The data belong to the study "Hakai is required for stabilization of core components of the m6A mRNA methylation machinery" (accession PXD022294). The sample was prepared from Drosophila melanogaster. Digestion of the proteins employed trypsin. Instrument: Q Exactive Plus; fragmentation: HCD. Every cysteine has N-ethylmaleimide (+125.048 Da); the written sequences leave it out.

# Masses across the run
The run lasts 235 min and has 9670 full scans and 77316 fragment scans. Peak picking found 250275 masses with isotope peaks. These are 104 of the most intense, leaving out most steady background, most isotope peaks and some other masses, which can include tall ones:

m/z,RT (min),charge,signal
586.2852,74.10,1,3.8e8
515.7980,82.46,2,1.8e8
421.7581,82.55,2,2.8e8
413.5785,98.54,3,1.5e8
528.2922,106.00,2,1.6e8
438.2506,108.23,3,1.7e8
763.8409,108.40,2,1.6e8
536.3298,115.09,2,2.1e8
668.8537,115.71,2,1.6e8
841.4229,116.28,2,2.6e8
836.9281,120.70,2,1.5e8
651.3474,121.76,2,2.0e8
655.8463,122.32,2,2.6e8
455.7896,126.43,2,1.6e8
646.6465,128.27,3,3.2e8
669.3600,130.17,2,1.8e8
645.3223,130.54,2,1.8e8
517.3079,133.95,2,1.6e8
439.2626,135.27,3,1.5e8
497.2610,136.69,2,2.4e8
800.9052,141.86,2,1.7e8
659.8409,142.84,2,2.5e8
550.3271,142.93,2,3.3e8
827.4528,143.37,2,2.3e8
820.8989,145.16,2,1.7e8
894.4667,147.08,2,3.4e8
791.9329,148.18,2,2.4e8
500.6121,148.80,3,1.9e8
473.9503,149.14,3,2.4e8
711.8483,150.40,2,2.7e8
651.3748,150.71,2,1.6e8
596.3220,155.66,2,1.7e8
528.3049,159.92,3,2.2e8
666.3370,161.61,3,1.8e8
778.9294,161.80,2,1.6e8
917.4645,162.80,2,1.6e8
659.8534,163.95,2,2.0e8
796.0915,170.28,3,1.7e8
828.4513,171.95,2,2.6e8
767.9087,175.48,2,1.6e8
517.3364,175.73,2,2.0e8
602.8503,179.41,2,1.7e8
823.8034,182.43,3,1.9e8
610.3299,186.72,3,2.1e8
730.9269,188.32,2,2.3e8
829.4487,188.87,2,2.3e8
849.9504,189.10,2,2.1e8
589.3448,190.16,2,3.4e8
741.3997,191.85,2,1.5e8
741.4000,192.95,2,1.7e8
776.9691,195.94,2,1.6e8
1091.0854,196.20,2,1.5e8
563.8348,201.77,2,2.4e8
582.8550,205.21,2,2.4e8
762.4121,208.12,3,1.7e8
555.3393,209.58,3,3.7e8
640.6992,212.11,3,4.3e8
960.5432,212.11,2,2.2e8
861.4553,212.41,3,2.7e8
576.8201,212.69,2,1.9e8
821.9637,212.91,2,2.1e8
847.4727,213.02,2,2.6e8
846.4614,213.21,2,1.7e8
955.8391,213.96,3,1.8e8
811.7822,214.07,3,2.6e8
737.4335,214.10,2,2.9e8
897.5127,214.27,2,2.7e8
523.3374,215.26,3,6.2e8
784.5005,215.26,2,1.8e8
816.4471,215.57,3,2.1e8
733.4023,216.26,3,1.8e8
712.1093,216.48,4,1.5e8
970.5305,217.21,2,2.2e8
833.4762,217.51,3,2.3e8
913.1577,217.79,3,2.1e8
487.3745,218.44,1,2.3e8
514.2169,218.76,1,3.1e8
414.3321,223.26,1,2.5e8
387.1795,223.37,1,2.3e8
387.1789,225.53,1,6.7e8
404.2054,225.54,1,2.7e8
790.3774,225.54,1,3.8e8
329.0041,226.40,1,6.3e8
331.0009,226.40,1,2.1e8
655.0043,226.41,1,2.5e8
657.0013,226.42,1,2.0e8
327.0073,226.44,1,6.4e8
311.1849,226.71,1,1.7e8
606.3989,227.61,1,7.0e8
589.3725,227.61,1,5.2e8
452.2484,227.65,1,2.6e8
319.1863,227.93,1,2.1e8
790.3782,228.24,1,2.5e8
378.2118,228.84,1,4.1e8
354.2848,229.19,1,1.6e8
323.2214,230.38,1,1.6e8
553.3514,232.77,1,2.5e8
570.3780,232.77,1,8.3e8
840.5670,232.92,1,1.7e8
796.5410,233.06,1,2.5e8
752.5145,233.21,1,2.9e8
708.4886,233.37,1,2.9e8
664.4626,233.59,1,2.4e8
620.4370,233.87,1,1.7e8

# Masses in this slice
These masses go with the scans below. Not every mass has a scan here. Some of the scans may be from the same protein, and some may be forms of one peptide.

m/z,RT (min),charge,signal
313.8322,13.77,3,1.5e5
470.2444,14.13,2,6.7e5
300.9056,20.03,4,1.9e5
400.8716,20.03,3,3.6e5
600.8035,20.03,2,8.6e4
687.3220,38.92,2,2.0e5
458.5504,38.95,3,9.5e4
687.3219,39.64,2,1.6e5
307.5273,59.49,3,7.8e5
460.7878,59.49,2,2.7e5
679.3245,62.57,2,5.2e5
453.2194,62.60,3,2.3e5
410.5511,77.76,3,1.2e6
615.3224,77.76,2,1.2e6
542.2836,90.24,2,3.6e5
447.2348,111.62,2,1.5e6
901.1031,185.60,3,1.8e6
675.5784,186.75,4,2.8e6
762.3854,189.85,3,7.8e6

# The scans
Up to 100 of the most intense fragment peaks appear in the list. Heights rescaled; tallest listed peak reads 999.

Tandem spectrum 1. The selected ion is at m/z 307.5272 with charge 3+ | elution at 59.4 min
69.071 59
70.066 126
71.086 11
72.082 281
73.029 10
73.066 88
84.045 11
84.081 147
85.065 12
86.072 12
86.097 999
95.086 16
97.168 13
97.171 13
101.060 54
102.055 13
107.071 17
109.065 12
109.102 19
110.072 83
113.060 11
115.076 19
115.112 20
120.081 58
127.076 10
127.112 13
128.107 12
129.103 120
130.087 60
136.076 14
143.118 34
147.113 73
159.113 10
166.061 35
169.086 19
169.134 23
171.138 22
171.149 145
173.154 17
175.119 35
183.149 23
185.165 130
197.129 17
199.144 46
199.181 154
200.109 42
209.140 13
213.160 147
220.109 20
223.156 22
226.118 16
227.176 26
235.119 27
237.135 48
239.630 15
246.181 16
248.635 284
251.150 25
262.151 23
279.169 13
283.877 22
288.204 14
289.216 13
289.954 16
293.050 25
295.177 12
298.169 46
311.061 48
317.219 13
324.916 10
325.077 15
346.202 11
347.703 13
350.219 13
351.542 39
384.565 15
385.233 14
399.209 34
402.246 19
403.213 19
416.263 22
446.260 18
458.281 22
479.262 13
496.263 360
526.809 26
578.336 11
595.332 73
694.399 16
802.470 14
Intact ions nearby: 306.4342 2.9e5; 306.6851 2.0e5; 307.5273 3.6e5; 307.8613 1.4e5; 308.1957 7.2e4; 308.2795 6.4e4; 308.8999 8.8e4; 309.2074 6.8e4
Peaks accounted for:
ion	m/z
Imm-P	70.066
Imm-V	72.082
Imm-L/I	86.097
Imm-H	110.072
int(VP-CO)	169.134
int(VV-CO)	171.149
y1	175.119
int(IV-CO)	185.165
int(VP)	197.129
int(VV)	199.144
a2	199.181
y3^2+	200.109
int(IV)	213.160
b2	227.176
int(PH)	235.119
y4-H2O^2+	239.630
y4^2+	248.635
y2	262.151
y5^2+	298.169
y6^2+	347.703
y3	399.209
y4	496.263
y5	595.332
y6	694.399
Putative IDs:
#1 IIVVPHSR - firm, 99%

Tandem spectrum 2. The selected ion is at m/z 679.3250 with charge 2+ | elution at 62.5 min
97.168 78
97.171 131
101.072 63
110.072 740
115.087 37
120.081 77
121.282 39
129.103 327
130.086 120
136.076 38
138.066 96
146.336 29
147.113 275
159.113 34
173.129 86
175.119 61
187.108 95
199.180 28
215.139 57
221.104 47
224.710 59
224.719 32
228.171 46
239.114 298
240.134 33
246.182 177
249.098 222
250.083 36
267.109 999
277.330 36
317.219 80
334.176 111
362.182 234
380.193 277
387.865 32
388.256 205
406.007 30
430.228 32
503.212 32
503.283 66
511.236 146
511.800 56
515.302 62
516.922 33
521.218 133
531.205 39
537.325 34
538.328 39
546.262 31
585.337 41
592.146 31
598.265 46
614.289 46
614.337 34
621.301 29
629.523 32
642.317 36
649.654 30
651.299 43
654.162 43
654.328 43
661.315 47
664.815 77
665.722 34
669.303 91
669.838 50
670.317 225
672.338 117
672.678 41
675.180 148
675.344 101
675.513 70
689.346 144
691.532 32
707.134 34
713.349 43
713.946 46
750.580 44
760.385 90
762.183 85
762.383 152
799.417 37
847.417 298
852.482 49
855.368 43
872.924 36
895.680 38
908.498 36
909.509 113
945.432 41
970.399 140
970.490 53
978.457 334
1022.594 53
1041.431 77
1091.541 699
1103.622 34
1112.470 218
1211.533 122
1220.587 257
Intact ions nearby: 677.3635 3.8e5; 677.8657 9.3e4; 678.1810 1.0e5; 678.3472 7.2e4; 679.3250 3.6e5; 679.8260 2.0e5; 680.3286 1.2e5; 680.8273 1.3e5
Peaks accounted for:
ion	m/z
Imm-H	110.072
y1-H2O	129.103
y1-NH3	130.086
y1	147.113
y2-H2O	228.171
a2	239.114
y2	246.182
b2-H2O	249.098
b2	267.109
y3	317.219
b3-H2O	362.182
b3	380.193
y4	388.256
y5	503.283
b4	511.236
b10^2+	521.218
b5	598.265
b6-H2O	651.299
b6	669.303
precursor-H2O^2+	670.317
y7	689.346
y8	760.385
y9	847.417
b8	855.368
b9	970.399
y10	978.457
b10	1041.431
y11	1091.541
b11	1112.470
b12	1211.533
y12	1220.587
Putative IDs:
#1 HELMSAGEDAAVK - firm, 99%

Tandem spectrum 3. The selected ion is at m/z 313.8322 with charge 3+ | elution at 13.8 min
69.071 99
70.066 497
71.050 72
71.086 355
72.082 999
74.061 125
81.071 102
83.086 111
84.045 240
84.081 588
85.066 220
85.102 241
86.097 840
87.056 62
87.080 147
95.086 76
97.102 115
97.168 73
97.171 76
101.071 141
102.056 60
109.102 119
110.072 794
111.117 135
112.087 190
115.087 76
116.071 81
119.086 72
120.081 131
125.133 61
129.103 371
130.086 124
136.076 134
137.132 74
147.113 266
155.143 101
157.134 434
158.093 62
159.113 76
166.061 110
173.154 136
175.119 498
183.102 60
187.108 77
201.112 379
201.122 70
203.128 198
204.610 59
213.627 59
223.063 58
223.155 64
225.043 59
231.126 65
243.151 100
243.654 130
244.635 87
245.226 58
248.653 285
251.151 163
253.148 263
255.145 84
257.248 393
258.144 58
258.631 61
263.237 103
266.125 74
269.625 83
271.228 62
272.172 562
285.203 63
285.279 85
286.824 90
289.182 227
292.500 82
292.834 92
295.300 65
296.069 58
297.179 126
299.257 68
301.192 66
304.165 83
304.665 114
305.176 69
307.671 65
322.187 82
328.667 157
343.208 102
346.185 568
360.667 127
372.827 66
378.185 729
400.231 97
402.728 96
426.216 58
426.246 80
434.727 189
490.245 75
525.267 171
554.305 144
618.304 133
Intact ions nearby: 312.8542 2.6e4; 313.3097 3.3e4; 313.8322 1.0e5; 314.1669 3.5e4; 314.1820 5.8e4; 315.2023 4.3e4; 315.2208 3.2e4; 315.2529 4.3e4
Peaks accounted for:
ion	m/z
Imm-P	70.066
Imm-Q-NH3	84.045
Imm-L/I	86.097
Imm-Q	101.071
Imm-H	110.072
Imm-R-NH3	112.087
a2	157.134
y1-NH3	158.093
y1	175.119
y2-NH3	255.145
y2	272.172
precursor-CH4SO^3+	292.500
precursor-CH4SO^3+ iso1	292.834
b3	322.187
y3	343.208
y6-CH4SO^2+	346.185
y6^2+	378.185
y7-CH4SO^2+	402.728
y7-NH3^2+	426.216
y4-CH4SO	426.246
y7^2+	434.727
y4	490.245
y5-CH4SO	554.305
y5	618.304
Putative IDs:
#1 AIHQM(ox)APR - firm, 99%

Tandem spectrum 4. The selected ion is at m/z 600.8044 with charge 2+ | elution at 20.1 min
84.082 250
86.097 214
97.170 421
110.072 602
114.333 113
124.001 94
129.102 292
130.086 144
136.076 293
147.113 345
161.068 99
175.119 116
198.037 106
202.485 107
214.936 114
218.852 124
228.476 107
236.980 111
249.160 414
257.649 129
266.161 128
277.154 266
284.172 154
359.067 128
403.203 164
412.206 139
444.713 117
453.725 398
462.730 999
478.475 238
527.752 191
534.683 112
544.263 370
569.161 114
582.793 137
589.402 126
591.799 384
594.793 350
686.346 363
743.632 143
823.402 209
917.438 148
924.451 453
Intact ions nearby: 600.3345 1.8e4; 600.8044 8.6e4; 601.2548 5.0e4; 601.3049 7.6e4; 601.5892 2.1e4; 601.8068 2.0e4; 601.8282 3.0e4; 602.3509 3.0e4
Peaks accounted for:
ion	m/z
Imm-K-NH3	84.082
Imm-L/I	86.097
Imm-H	110.072
y1-H2O	129.102
y1-NH3	130.086
Imm-Y	136.076
y1	147.113
a2	249.160
y2-H2O	266.161
b2	277.154
y2	284.172
y7-H2O^2+	403.203
y7^2+	412.206
y8-H2O^2+	453.725
y8^2+	462.730
b9^2+	527.752
y9^2+	544.263
precursor-H2O^2+	591.799
y6	686.346
y7	823.402
b8	917.438
y8	924.451
Putative IDs:
#1 LYTHSESVHK - firm, 99%

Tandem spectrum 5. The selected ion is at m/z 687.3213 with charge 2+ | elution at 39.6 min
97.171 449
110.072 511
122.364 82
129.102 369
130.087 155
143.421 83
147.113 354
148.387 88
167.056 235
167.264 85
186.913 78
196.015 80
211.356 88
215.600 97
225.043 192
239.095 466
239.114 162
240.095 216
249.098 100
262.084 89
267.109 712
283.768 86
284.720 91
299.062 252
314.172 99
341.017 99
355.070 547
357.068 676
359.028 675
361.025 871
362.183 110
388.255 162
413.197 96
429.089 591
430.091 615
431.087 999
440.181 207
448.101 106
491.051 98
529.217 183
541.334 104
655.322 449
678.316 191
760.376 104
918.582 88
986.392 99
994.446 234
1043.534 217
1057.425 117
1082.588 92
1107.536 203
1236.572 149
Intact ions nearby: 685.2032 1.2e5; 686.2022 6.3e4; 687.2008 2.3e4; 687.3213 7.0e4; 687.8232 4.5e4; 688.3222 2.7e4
Compared with scan 2, the neutral mass is about 15.99 Da heavier. Recurring here: that scan's b2, y1, y4 and y8. Moved by the same mass, divided by the ion's charge: that scan's b9 to 986.392, b10 to 1057.425, b10^2+ to 529.217, y10 to 994.446, y11 to 1107.536.
Peaks accounted for:
ion	m/z
Imm-H	110.072
y1-H2O	129.102
y1-NH3	130.087
y1	147.113
a2	239.114
b2-H2O	249.098
b2	267.109
b3-H2O	362.183
y4	388.255
b10^2+	529.217
precursor-CH4SO^2+	655.322
precursor-H2O^2+	678.316
y8	760.376
b9	986.392
y10	994.446
y11-CH4SO	1043.534
b10	1057.425
y11	1107.536
y12	1236.572
Putative IDs:
#1 HELM(ox)SAGEDAAVK - firm, 99%

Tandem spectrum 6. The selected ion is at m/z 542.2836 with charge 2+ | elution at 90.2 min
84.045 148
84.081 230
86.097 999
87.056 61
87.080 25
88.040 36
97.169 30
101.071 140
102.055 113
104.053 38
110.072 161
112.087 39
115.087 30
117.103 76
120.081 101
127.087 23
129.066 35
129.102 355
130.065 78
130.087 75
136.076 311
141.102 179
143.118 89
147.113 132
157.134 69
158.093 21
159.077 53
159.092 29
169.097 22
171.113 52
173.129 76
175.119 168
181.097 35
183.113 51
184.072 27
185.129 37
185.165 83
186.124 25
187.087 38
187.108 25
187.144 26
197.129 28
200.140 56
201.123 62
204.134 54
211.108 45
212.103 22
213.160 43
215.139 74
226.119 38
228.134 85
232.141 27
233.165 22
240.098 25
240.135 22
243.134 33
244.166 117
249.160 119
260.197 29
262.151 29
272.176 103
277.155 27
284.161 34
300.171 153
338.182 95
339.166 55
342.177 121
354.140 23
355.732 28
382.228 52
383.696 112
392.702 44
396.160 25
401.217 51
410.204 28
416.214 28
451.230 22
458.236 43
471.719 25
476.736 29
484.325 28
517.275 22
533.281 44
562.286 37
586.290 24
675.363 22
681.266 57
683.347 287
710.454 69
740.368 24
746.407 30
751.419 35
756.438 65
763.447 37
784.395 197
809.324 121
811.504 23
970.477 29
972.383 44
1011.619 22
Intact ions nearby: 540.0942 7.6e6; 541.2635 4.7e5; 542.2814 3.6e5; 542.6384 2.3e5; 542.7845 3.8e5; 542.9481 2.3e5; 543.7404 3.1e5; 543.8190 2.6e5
Peaks accounted for:
ion	m/z
Imm-E-H2O	84.045
Imm-L/I	86.097
Imm-Q	101.071
Imm-E	102.055
Imm-R-NH3	112.087
y1-NH3	158.093
Imm-W	159.092
y1	175.119
a2	272.176
b2	300.171
y6^2+	342.177
y7-H2O^2+	383.696
y7^2+	392.702
b3	401.217
y4	458.236
y8-H2O^2+	476.736
precursor-H2O^2+	533.281
y5	586.290
b6	683.347
y7	784.395
y8	970.477
Putative IDs:
#1 IWTPQGPER - firm, 99%

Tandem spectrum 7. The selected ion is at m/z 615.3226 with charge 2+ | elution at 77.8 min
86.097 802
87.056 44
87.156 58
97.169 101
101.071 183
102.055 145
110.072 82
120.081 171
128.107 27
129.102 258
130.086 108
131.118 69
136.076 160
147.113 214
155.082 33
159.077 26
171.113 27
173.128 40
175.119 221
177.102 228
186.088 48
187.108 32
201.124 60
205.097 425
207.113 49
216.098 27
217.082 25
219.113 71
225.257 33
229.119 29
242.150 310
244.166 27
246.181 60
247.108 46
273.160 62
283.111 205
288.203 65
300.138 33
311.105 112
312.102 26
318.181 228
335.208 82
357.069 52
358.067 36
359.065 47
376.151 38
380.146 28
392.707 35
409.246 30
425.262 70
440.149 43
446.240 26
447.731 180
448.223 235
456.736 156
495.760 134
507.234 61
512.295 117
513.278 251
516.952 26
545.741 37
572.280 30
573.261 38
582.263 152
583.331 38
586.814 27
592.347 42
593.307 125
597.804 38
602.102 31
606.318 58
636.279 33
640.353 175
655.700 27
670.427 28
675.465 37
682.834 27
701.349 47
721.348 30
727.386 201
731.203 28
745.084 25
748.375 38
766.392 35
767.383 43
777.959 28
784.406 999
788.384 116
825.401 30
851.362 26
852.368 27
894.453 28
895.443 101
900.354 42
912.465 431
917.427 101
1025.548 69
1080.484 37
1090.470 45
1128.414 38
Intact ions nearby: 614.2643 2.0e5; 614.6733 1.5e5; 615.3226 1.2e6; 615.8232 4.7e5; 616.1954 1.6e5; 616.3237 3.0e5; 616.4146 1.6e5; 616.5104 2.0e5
Peaks accounted for:
ion	m/z
Imm-L/I	86.097
Imm-Q	101.071
Imm-H	110.072
Imm-F	120.081
int(AS)	159.077
y1	175.119
a2	177.102
int(QG)	186.088
b2	205.097
int(SGA)	216.098
int(LQ)	242.150
y2	288.203
b3	318.181
y8^2+	392.707
y3	425.262
b4	446.240
y9-H2O^2+	447.731
y9-NH3^2+	448.223
y9^2+	456.736
y4	512.295
y10^2+	513.278
b6-H2O	572.280
y5	583.331
y11^2+	586.814
precursor-H2O^2+	606.318
y6	640.353
y7	727.386
y8-H2O	766.392
y8-NH3	767.383
y8	784.406
y9-H2O	894.453
y9-NH3	895.443
y9	912.465
y10	1025.548
Putative IDs:
#1 GFLQGSGASHLR - firm, 99%
Probable co-eluting peptide: M(ox)YESYEYVK (2+), giving y1 147.113, y2 246.181, b2 311.105, y3 409.246, b3 440.149, y5 701.349, y6 788.384, y7 917.427, y8 1080.484

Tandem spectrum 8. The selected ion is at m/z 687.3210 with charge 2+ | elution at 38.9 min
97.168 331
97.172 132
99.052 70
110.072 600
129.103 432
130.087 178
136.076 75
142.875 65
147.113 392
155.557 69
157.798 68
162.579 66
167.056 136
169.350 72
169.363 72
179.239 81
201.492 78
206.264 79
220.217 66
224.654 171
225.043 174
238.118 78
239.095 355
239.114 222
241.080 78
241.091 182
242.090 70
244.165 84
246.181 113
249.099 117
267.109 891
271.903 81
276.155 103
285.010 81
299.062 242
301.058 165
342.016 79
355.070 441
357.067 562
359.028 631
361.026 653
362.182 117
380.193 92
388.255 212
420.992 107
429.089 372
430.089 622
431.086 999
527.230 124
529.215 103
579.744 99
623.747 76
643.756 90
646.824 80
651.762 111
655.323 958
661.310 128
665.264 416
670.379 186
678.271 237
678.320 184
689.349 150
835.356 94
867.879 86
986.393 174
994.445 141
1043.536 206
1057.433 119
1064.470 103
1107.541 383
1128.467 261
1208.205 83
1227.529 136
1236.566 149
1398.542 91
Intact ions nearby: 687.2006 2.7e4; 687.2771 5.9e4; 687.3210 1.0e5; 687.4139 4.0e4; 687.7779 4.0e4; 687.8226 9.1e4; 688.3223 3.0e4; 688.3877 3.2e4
Same precursor as scan 5. The peaks in common include scan 5's b9, b10, b10^2+, y1, y4, y10, y11 and y12.
Peaks accounted for:
ion	m/z
Imm-H	110.072
y1-H2O	129.103
y1-NH3	130.087
y1	147.113
a2	239.114
y2	246.181
b2-H2O	249.099
b2	267.109
b3-H2O	362.182
b3	380.193
y4	388.255
b4	527.230
b10^2+	529.215
precursor-CH4SO^2+	655.323
precursor-H2O^2+	678.320
y7	689.349
b9	986.393
y10	994.445
y11-CH4SO	1043.536
b10	1057.433
b11-CH4SO	1064.470
y11	1107.541
b11	1128.467
b12	1227.529
y12	1236.566
Putative IDs:
#1 HELM(ox)SAGEDAAVK - firm, 99%

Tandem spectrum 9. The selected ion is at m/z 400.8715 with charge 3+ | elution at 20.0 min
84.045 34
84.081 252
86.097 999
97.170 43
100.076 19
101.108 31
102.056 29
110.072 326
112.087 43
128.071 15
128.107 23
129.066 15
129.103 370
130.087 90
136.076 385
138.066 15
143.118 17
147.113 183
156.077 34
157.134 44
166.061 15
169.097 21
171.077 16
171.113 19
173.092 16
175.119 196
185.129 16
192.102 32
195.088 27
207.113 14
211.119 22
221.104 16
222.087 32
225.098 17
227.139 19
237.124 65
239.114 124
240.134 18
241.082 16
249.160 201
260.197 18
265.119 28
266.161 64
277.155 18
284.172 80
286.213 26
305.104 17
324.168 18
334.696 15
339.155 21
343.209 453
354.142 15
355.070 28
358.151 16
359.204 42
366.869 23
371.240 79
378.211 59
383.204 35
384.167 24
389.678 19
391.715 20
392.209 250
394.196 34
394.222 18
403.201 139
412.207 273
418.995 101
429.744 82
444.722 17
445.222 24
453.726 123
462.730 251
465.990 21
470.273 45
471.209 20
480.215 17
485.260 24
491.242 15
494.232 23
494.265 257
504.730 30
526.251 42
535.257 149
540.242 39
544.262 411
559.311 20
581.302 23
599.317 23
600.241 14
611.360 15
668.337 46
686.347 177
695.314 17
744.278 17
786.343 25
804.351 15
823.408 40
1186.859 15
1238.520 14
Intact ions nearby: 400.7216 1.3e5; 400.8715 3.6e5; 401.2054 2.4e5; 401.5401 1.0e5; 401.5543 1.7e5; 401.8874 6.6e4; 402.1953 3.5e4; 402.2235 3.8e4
The same neutral mass as scan 4, at another charge and at about the same time. The peaks in common include scan 4's b2, y1, y2, y6, y7, y7^2+, y8^2+ and y9^2+.
Peaks accounted for:
ion	m/z
Imm-E-H2O	84.045
Imm-K-NH3	84.081
Imm-L/I	86.097
Imm-K	101.108
Imm-E	102.056
Imm-H	110.072
y1-H2O	129.103
y1-NH3	130.087
Imm-Y	136.076
y1	147.113
int(TH-CO)	211.119
int(TH-H2O)	221.104
int(HS)	225.098
int(YT-CO)	237.124
int(TH)	239.114
a2	249.160
int(YT)	265.119
y2-H2O	266.161
b2	277.155
y2	284.172
int(SVH)	324.168
int(HSE)	354.142
y7-H2O^2+	403.201
y7^2+	412.207
y8-H2O^2+	453.726
y8^2+	462.730
y4	470.273
y9-H2O^2+	535.257
y9^2+	544.262
y5-H2O	581.302
y5	599.317
y6-H2O	668.337
y6	686.347
y7	823.408
Putative IDs:
#1 LYTHSESVHK - firm, 99%

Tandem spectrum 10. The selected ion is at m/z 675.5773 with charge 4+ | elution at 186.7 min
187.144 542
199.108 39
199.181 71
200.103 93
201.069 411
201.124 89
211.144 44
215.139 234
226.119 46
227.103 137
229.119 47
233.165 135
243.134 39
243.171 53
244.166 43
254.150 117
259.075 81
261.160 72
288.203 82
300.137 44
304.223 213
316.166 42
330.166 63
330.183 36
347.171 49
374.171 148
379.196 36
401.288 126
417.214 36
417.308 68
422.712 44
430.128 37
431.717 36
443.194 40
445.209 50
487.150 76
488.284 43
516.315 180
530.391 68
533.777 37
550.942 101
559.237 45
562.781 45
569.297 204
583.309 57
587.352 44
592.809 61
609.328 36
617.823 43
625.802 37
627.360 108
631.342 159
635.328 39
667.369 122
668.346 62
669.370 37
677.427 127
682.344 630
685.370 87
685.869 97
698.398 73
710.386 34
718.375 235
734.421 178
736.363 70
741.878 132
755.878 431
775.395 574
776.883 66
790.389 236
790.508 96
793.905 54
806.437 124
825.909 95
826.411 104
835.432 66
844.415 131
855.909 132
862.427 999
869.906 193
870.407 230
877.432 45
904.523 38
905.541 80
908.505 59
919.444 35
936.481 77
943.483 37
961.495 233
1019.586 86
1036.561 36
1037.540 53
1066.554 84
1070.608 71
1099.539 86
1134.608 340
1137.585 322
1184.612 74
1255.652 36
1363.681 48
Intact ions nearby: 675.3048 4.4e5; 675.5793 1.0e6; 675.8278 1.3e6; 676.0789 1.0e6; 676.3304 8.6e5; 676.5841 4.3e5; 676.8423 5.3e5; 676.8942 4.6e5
Peaks accounted for:
ion	m/z
int(PE-CO)	199.108
int(SI)	201.124
int(PE)	227.103
int(DI)	229.119
a2	233.165
b2	261.160
y2	288.203
b3-H2O	330.183
int(PEF)	374.171
y7-H2O^2+	379.196
y3	401.288
y8-H2O^2+	422.712
y8^2+	431.717
int(APEF)	445.209
y4	516.315
b9^2+	533.777
b10^2+	569.297
b11^2+	617.823
y5	631.342
b6	669.370
b12^2+	682.344
y6	718.375
b13^2+	755.878
y7	775.395
b7	806.437
y8-H2O	844.415
y8	862.427
b14^2+	869.906
b14^2+ iso1	870.407
b15^2+	919.444
y9-H2O	943.483
y9	961.495
b9	1066.554
b10	1137.585
b12	1363.681
Putative IDs:
#1 LFSIAHHPYAPEFCVSGSDDILR - firm, 99%

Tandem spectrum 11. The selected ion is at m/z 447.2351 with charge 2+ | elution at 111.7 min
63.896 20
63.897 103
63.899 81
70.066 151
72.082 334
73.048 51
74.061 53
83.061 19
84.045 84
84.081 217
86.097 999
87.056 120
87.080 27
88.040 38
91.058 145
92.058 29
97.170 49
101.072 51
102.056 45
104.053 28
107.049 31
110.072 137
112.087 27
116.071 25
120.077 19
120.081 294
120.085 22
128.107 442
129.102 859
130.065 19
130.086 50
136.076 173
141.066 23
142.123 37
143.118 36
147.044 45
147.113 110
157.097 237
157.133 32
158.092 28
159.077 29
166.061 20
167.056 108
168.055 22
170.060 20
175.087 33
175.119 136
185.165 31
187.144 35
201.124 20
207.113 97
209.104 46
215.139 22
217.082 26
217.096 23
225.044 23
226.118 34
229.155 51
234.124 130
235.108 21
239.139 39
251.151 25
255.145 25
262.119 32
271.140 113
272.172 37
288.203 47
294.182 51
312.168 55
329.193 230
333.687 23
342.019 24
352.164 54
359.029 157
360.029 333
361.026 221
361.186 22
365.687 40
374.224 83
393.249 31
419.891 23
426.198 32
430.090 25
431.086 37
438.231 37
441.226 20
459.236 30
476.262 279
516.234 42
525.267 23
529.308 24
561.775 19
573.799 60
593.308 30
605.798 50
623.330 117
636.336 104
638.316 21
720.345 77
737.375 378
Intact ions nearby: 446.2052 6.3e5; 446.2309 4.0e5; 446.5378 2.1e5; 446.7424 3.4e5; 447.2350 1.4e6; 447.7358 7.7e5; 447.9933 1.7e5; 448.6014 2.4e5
Peaks accounted for:
ion	m/z
Imm-P	70.066
Imm-V	72.082
Imm-N	87.056
Imm-R-NH3	112.087
Imm-F	120.081
a2	129.102
b2	157.097
y1-NH3	158.092
y1	175.119
y2-NH3	255.145
b3	271.140
y2	272.172
y5^2+	312.168
y3	329.193
int(FFG)	352.164
int(VNF)	361.186
precursor-H2O^2+	438.231
y4-NH3	459.236
y4	476.262
y5	623.330
y6-NH3	720.345
y6	737.375
Putative IDs:
#1 GVNFFGPR - firm, 99%

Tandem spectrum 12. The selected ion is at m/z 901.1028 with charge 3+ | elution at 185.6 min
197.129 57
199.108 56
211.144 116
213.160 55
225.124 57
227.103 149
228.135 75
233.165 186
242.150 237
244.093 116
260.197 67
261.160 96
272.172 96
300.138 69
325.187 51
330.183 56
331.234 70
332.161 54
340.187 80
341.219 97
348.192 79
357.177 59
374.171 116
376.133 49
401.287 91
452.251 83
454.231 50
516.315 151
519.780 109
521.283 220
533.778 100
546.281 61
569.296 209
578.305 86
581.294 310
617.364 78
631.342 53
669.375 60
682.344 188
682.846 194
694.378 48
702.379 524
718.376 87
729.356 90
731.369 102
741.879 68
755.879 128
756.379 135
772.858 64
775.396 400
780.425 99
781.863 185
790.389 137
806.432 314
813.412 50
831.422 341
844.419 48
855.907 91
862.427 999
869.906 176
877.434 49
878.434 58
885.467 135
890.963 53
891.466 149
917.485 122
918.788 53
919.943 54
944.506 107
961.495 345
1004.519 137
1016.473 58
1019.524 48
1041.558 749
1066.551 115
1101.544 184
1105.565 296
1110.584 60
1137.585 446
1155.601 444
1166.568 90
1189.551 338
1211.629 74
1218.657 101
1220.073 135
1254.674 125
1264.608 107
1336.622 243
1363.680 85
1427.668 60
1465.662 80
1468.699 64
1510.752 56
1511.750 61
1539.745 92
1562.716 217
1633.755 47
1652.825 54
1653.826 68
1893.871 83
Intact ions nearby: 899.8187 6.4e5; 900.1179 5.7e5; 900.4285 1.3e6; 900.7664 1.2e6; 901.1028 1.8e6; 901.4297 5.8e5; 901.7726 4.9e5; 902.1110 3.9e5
Peaks accounted for:
ion	m/z
int(PE-CO)	199.108
int(PE)	227.103
a2	233.165
b2	261.160
b3-H2O	330.183
int(PYA)	332.161
b3	348.192
int(PEF)	374.171
int(FC)	376.133
y3	401.287
b8^2+	452.251
y4	516.315
b9^2+	533.778
b10^2+	569.296
y5	631.342
b6	669.375
b12^2+	682.344
b12^2+ iso1	682.846
y6	718.376
b13^2+	755.879
b13^2+ iso1	756.379
y13-H2O^2+	772.858
y7	775.396
y13^2+	781.863
b7	806.432
y8-H2O	844.419
y8	862.427
b14^2+	869.906
b8-H2O	885.467
y9	961.495
b9	1066.551
b10	1137.585
y10	1189.551
y21^2+	1220.073
y11	1336.622
b12	1363.680
y12	1465.662
b13	1510.752
b13 iso1	1511.750
y13	1562.716
y14	1633.755
y16	1893.871
Putative IDs:
#1 LFSIAHHPYAPEFCVSGSDDILR via the M+2 peak - firm, 99%

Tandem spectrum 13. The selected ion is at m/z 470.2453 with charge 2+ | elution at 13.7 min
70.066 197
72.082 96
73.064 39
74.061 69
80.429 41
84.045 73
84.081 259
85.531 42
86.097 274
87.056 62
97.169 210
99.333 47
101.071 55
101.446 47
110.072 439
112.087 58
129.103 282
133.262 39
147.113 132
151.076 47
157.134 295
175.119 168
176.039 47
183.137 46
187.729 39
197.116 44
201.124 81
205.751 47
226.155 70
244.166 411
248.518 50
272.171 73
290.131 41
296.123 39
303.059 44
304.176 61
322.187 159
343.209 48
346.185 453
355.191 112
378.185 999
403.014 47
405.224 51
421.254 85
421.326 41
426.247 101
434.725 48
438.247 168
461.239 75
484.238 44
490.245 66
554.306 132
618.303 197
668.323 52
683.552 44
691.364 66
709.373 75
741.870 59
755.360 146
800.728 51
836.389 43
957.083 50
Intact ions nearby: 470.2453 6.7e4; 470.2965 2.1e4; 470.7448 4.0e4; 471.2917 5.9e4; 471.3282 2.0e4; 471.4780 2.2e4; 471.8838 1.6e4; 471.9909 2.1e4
Same neutral mass as scan 3, in a different charge state and at about the same time. Recurring here: that scan's b3, y1, y2, y3, y4, y5, y6^2+ and y7^2+.
Peaks accounted for:
ion	m/z
Imm-P	70.066
Imm-Q-NH3	84.045
Imm-L/I	86.097
Imm-Q	101.071
Imm-H	110.072
Imm-R-NH3	112.087
a2	157.134
y1	175.119
y2	272.171
b3-H2O	304.176
b3	322.187
y3	343.209
y6-CH4SO^2+	346.185
y6^2+	378.185
y4-CH4SO	426.247
y7^2+	434.725
precursor-CH4SO^2+	438.247
precursor-H2O^2+	461.239
y4	490.245
y5-CH4SO	554.306
y5	618.303
b6	668.323
y6-CH4SO	691.364
y6	755.360
Putative IDs:
#1 AIHQM(ox)APR - firm, 99%

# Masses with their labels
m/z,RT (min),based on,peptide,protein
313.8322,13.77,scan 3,AIHQM(ox)APR,"Uncharacterized protein, isoform A (Q9W091)"
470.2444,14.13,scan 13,AIHQM(ox)APR,"Uncharacterized protein, isoform A (Q9W091)"
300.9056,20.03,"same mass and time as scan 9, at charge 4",LYTHSESVHK,"Uncharacterized protein, isoform A (Q9W091)"
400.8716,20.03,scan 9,LYTHSESVHK,"Uncharacterized protein, isoform A (Q9W091)"
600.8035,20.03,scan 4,LYTHSESVHK,"Uncharacterized protein, isoform A (Q9W091)"
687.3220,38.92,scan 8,HELM(ox)SAGEDAAVK,"Uncharacterized protein, isoform A (Q9W091)"
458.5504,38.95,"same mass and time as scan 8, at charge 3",HELM(ox)SAGEDAAVK,"Uncharacterized protein, isoform A (Q9W091)"
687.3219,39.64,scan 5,HELM(ox)SAGEDAAVK,"Uncharacterized protein, isoform A (Q9W091)"
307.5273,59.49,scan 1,IIVVPHSR,"Uncharacterized protein, isoform A (Q9W091)"
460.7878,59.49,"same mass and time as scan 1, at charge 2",IIVVPHSR,"Uncharacterized protein, isoform A (Q9W091)"
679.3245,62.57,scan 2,HELMSAGEDAAVK,"Uncharacterized protein, isoform A (Q9W091)"
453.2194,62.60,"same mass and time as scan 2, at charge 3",HELMSAGEDAAVK,"Uncharacterized protein, isoform A (Q9W091)"
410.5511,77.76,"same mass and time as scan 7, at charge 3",GFLQGSGASHLR,"Uncharacterized protein, isoform A (Q9W091)"
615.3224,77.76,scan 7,GFLQGSGASHLR,"Uncharacterized protein, isoform A (Q9W091)"
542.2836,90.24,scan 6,IWTPQGPER,"Uncharacterized protein, isoform A (Q9W091)"
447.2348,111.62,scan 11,GVNFFGPR,"Uncharacterized protein, isoform A (Q9W091)"
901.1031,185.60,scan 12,LFSIAHHPYAPEFCVSGSDDILR via the M+2 peak,"Uncharacterized protein, isoform A (Q9W091)"
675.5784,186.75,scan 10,LFSIAHHPYAPEFCVSGSDDILR,"Uncharacterized protein, isoform A (Q9W091)"
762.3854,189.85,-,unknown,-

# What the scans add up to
- Scans 1, 2, 3, 4, 5, 6, 7, 8, 9, 10, 11, 12 and 13: 8 peptides of Uncharacterized protein, isoform A (Dmel\CG8001, Q9W091). These scans cover residues 412-442, 471-493, 503-510, 569-576, 634-642 and 678-689 of its 748 residues.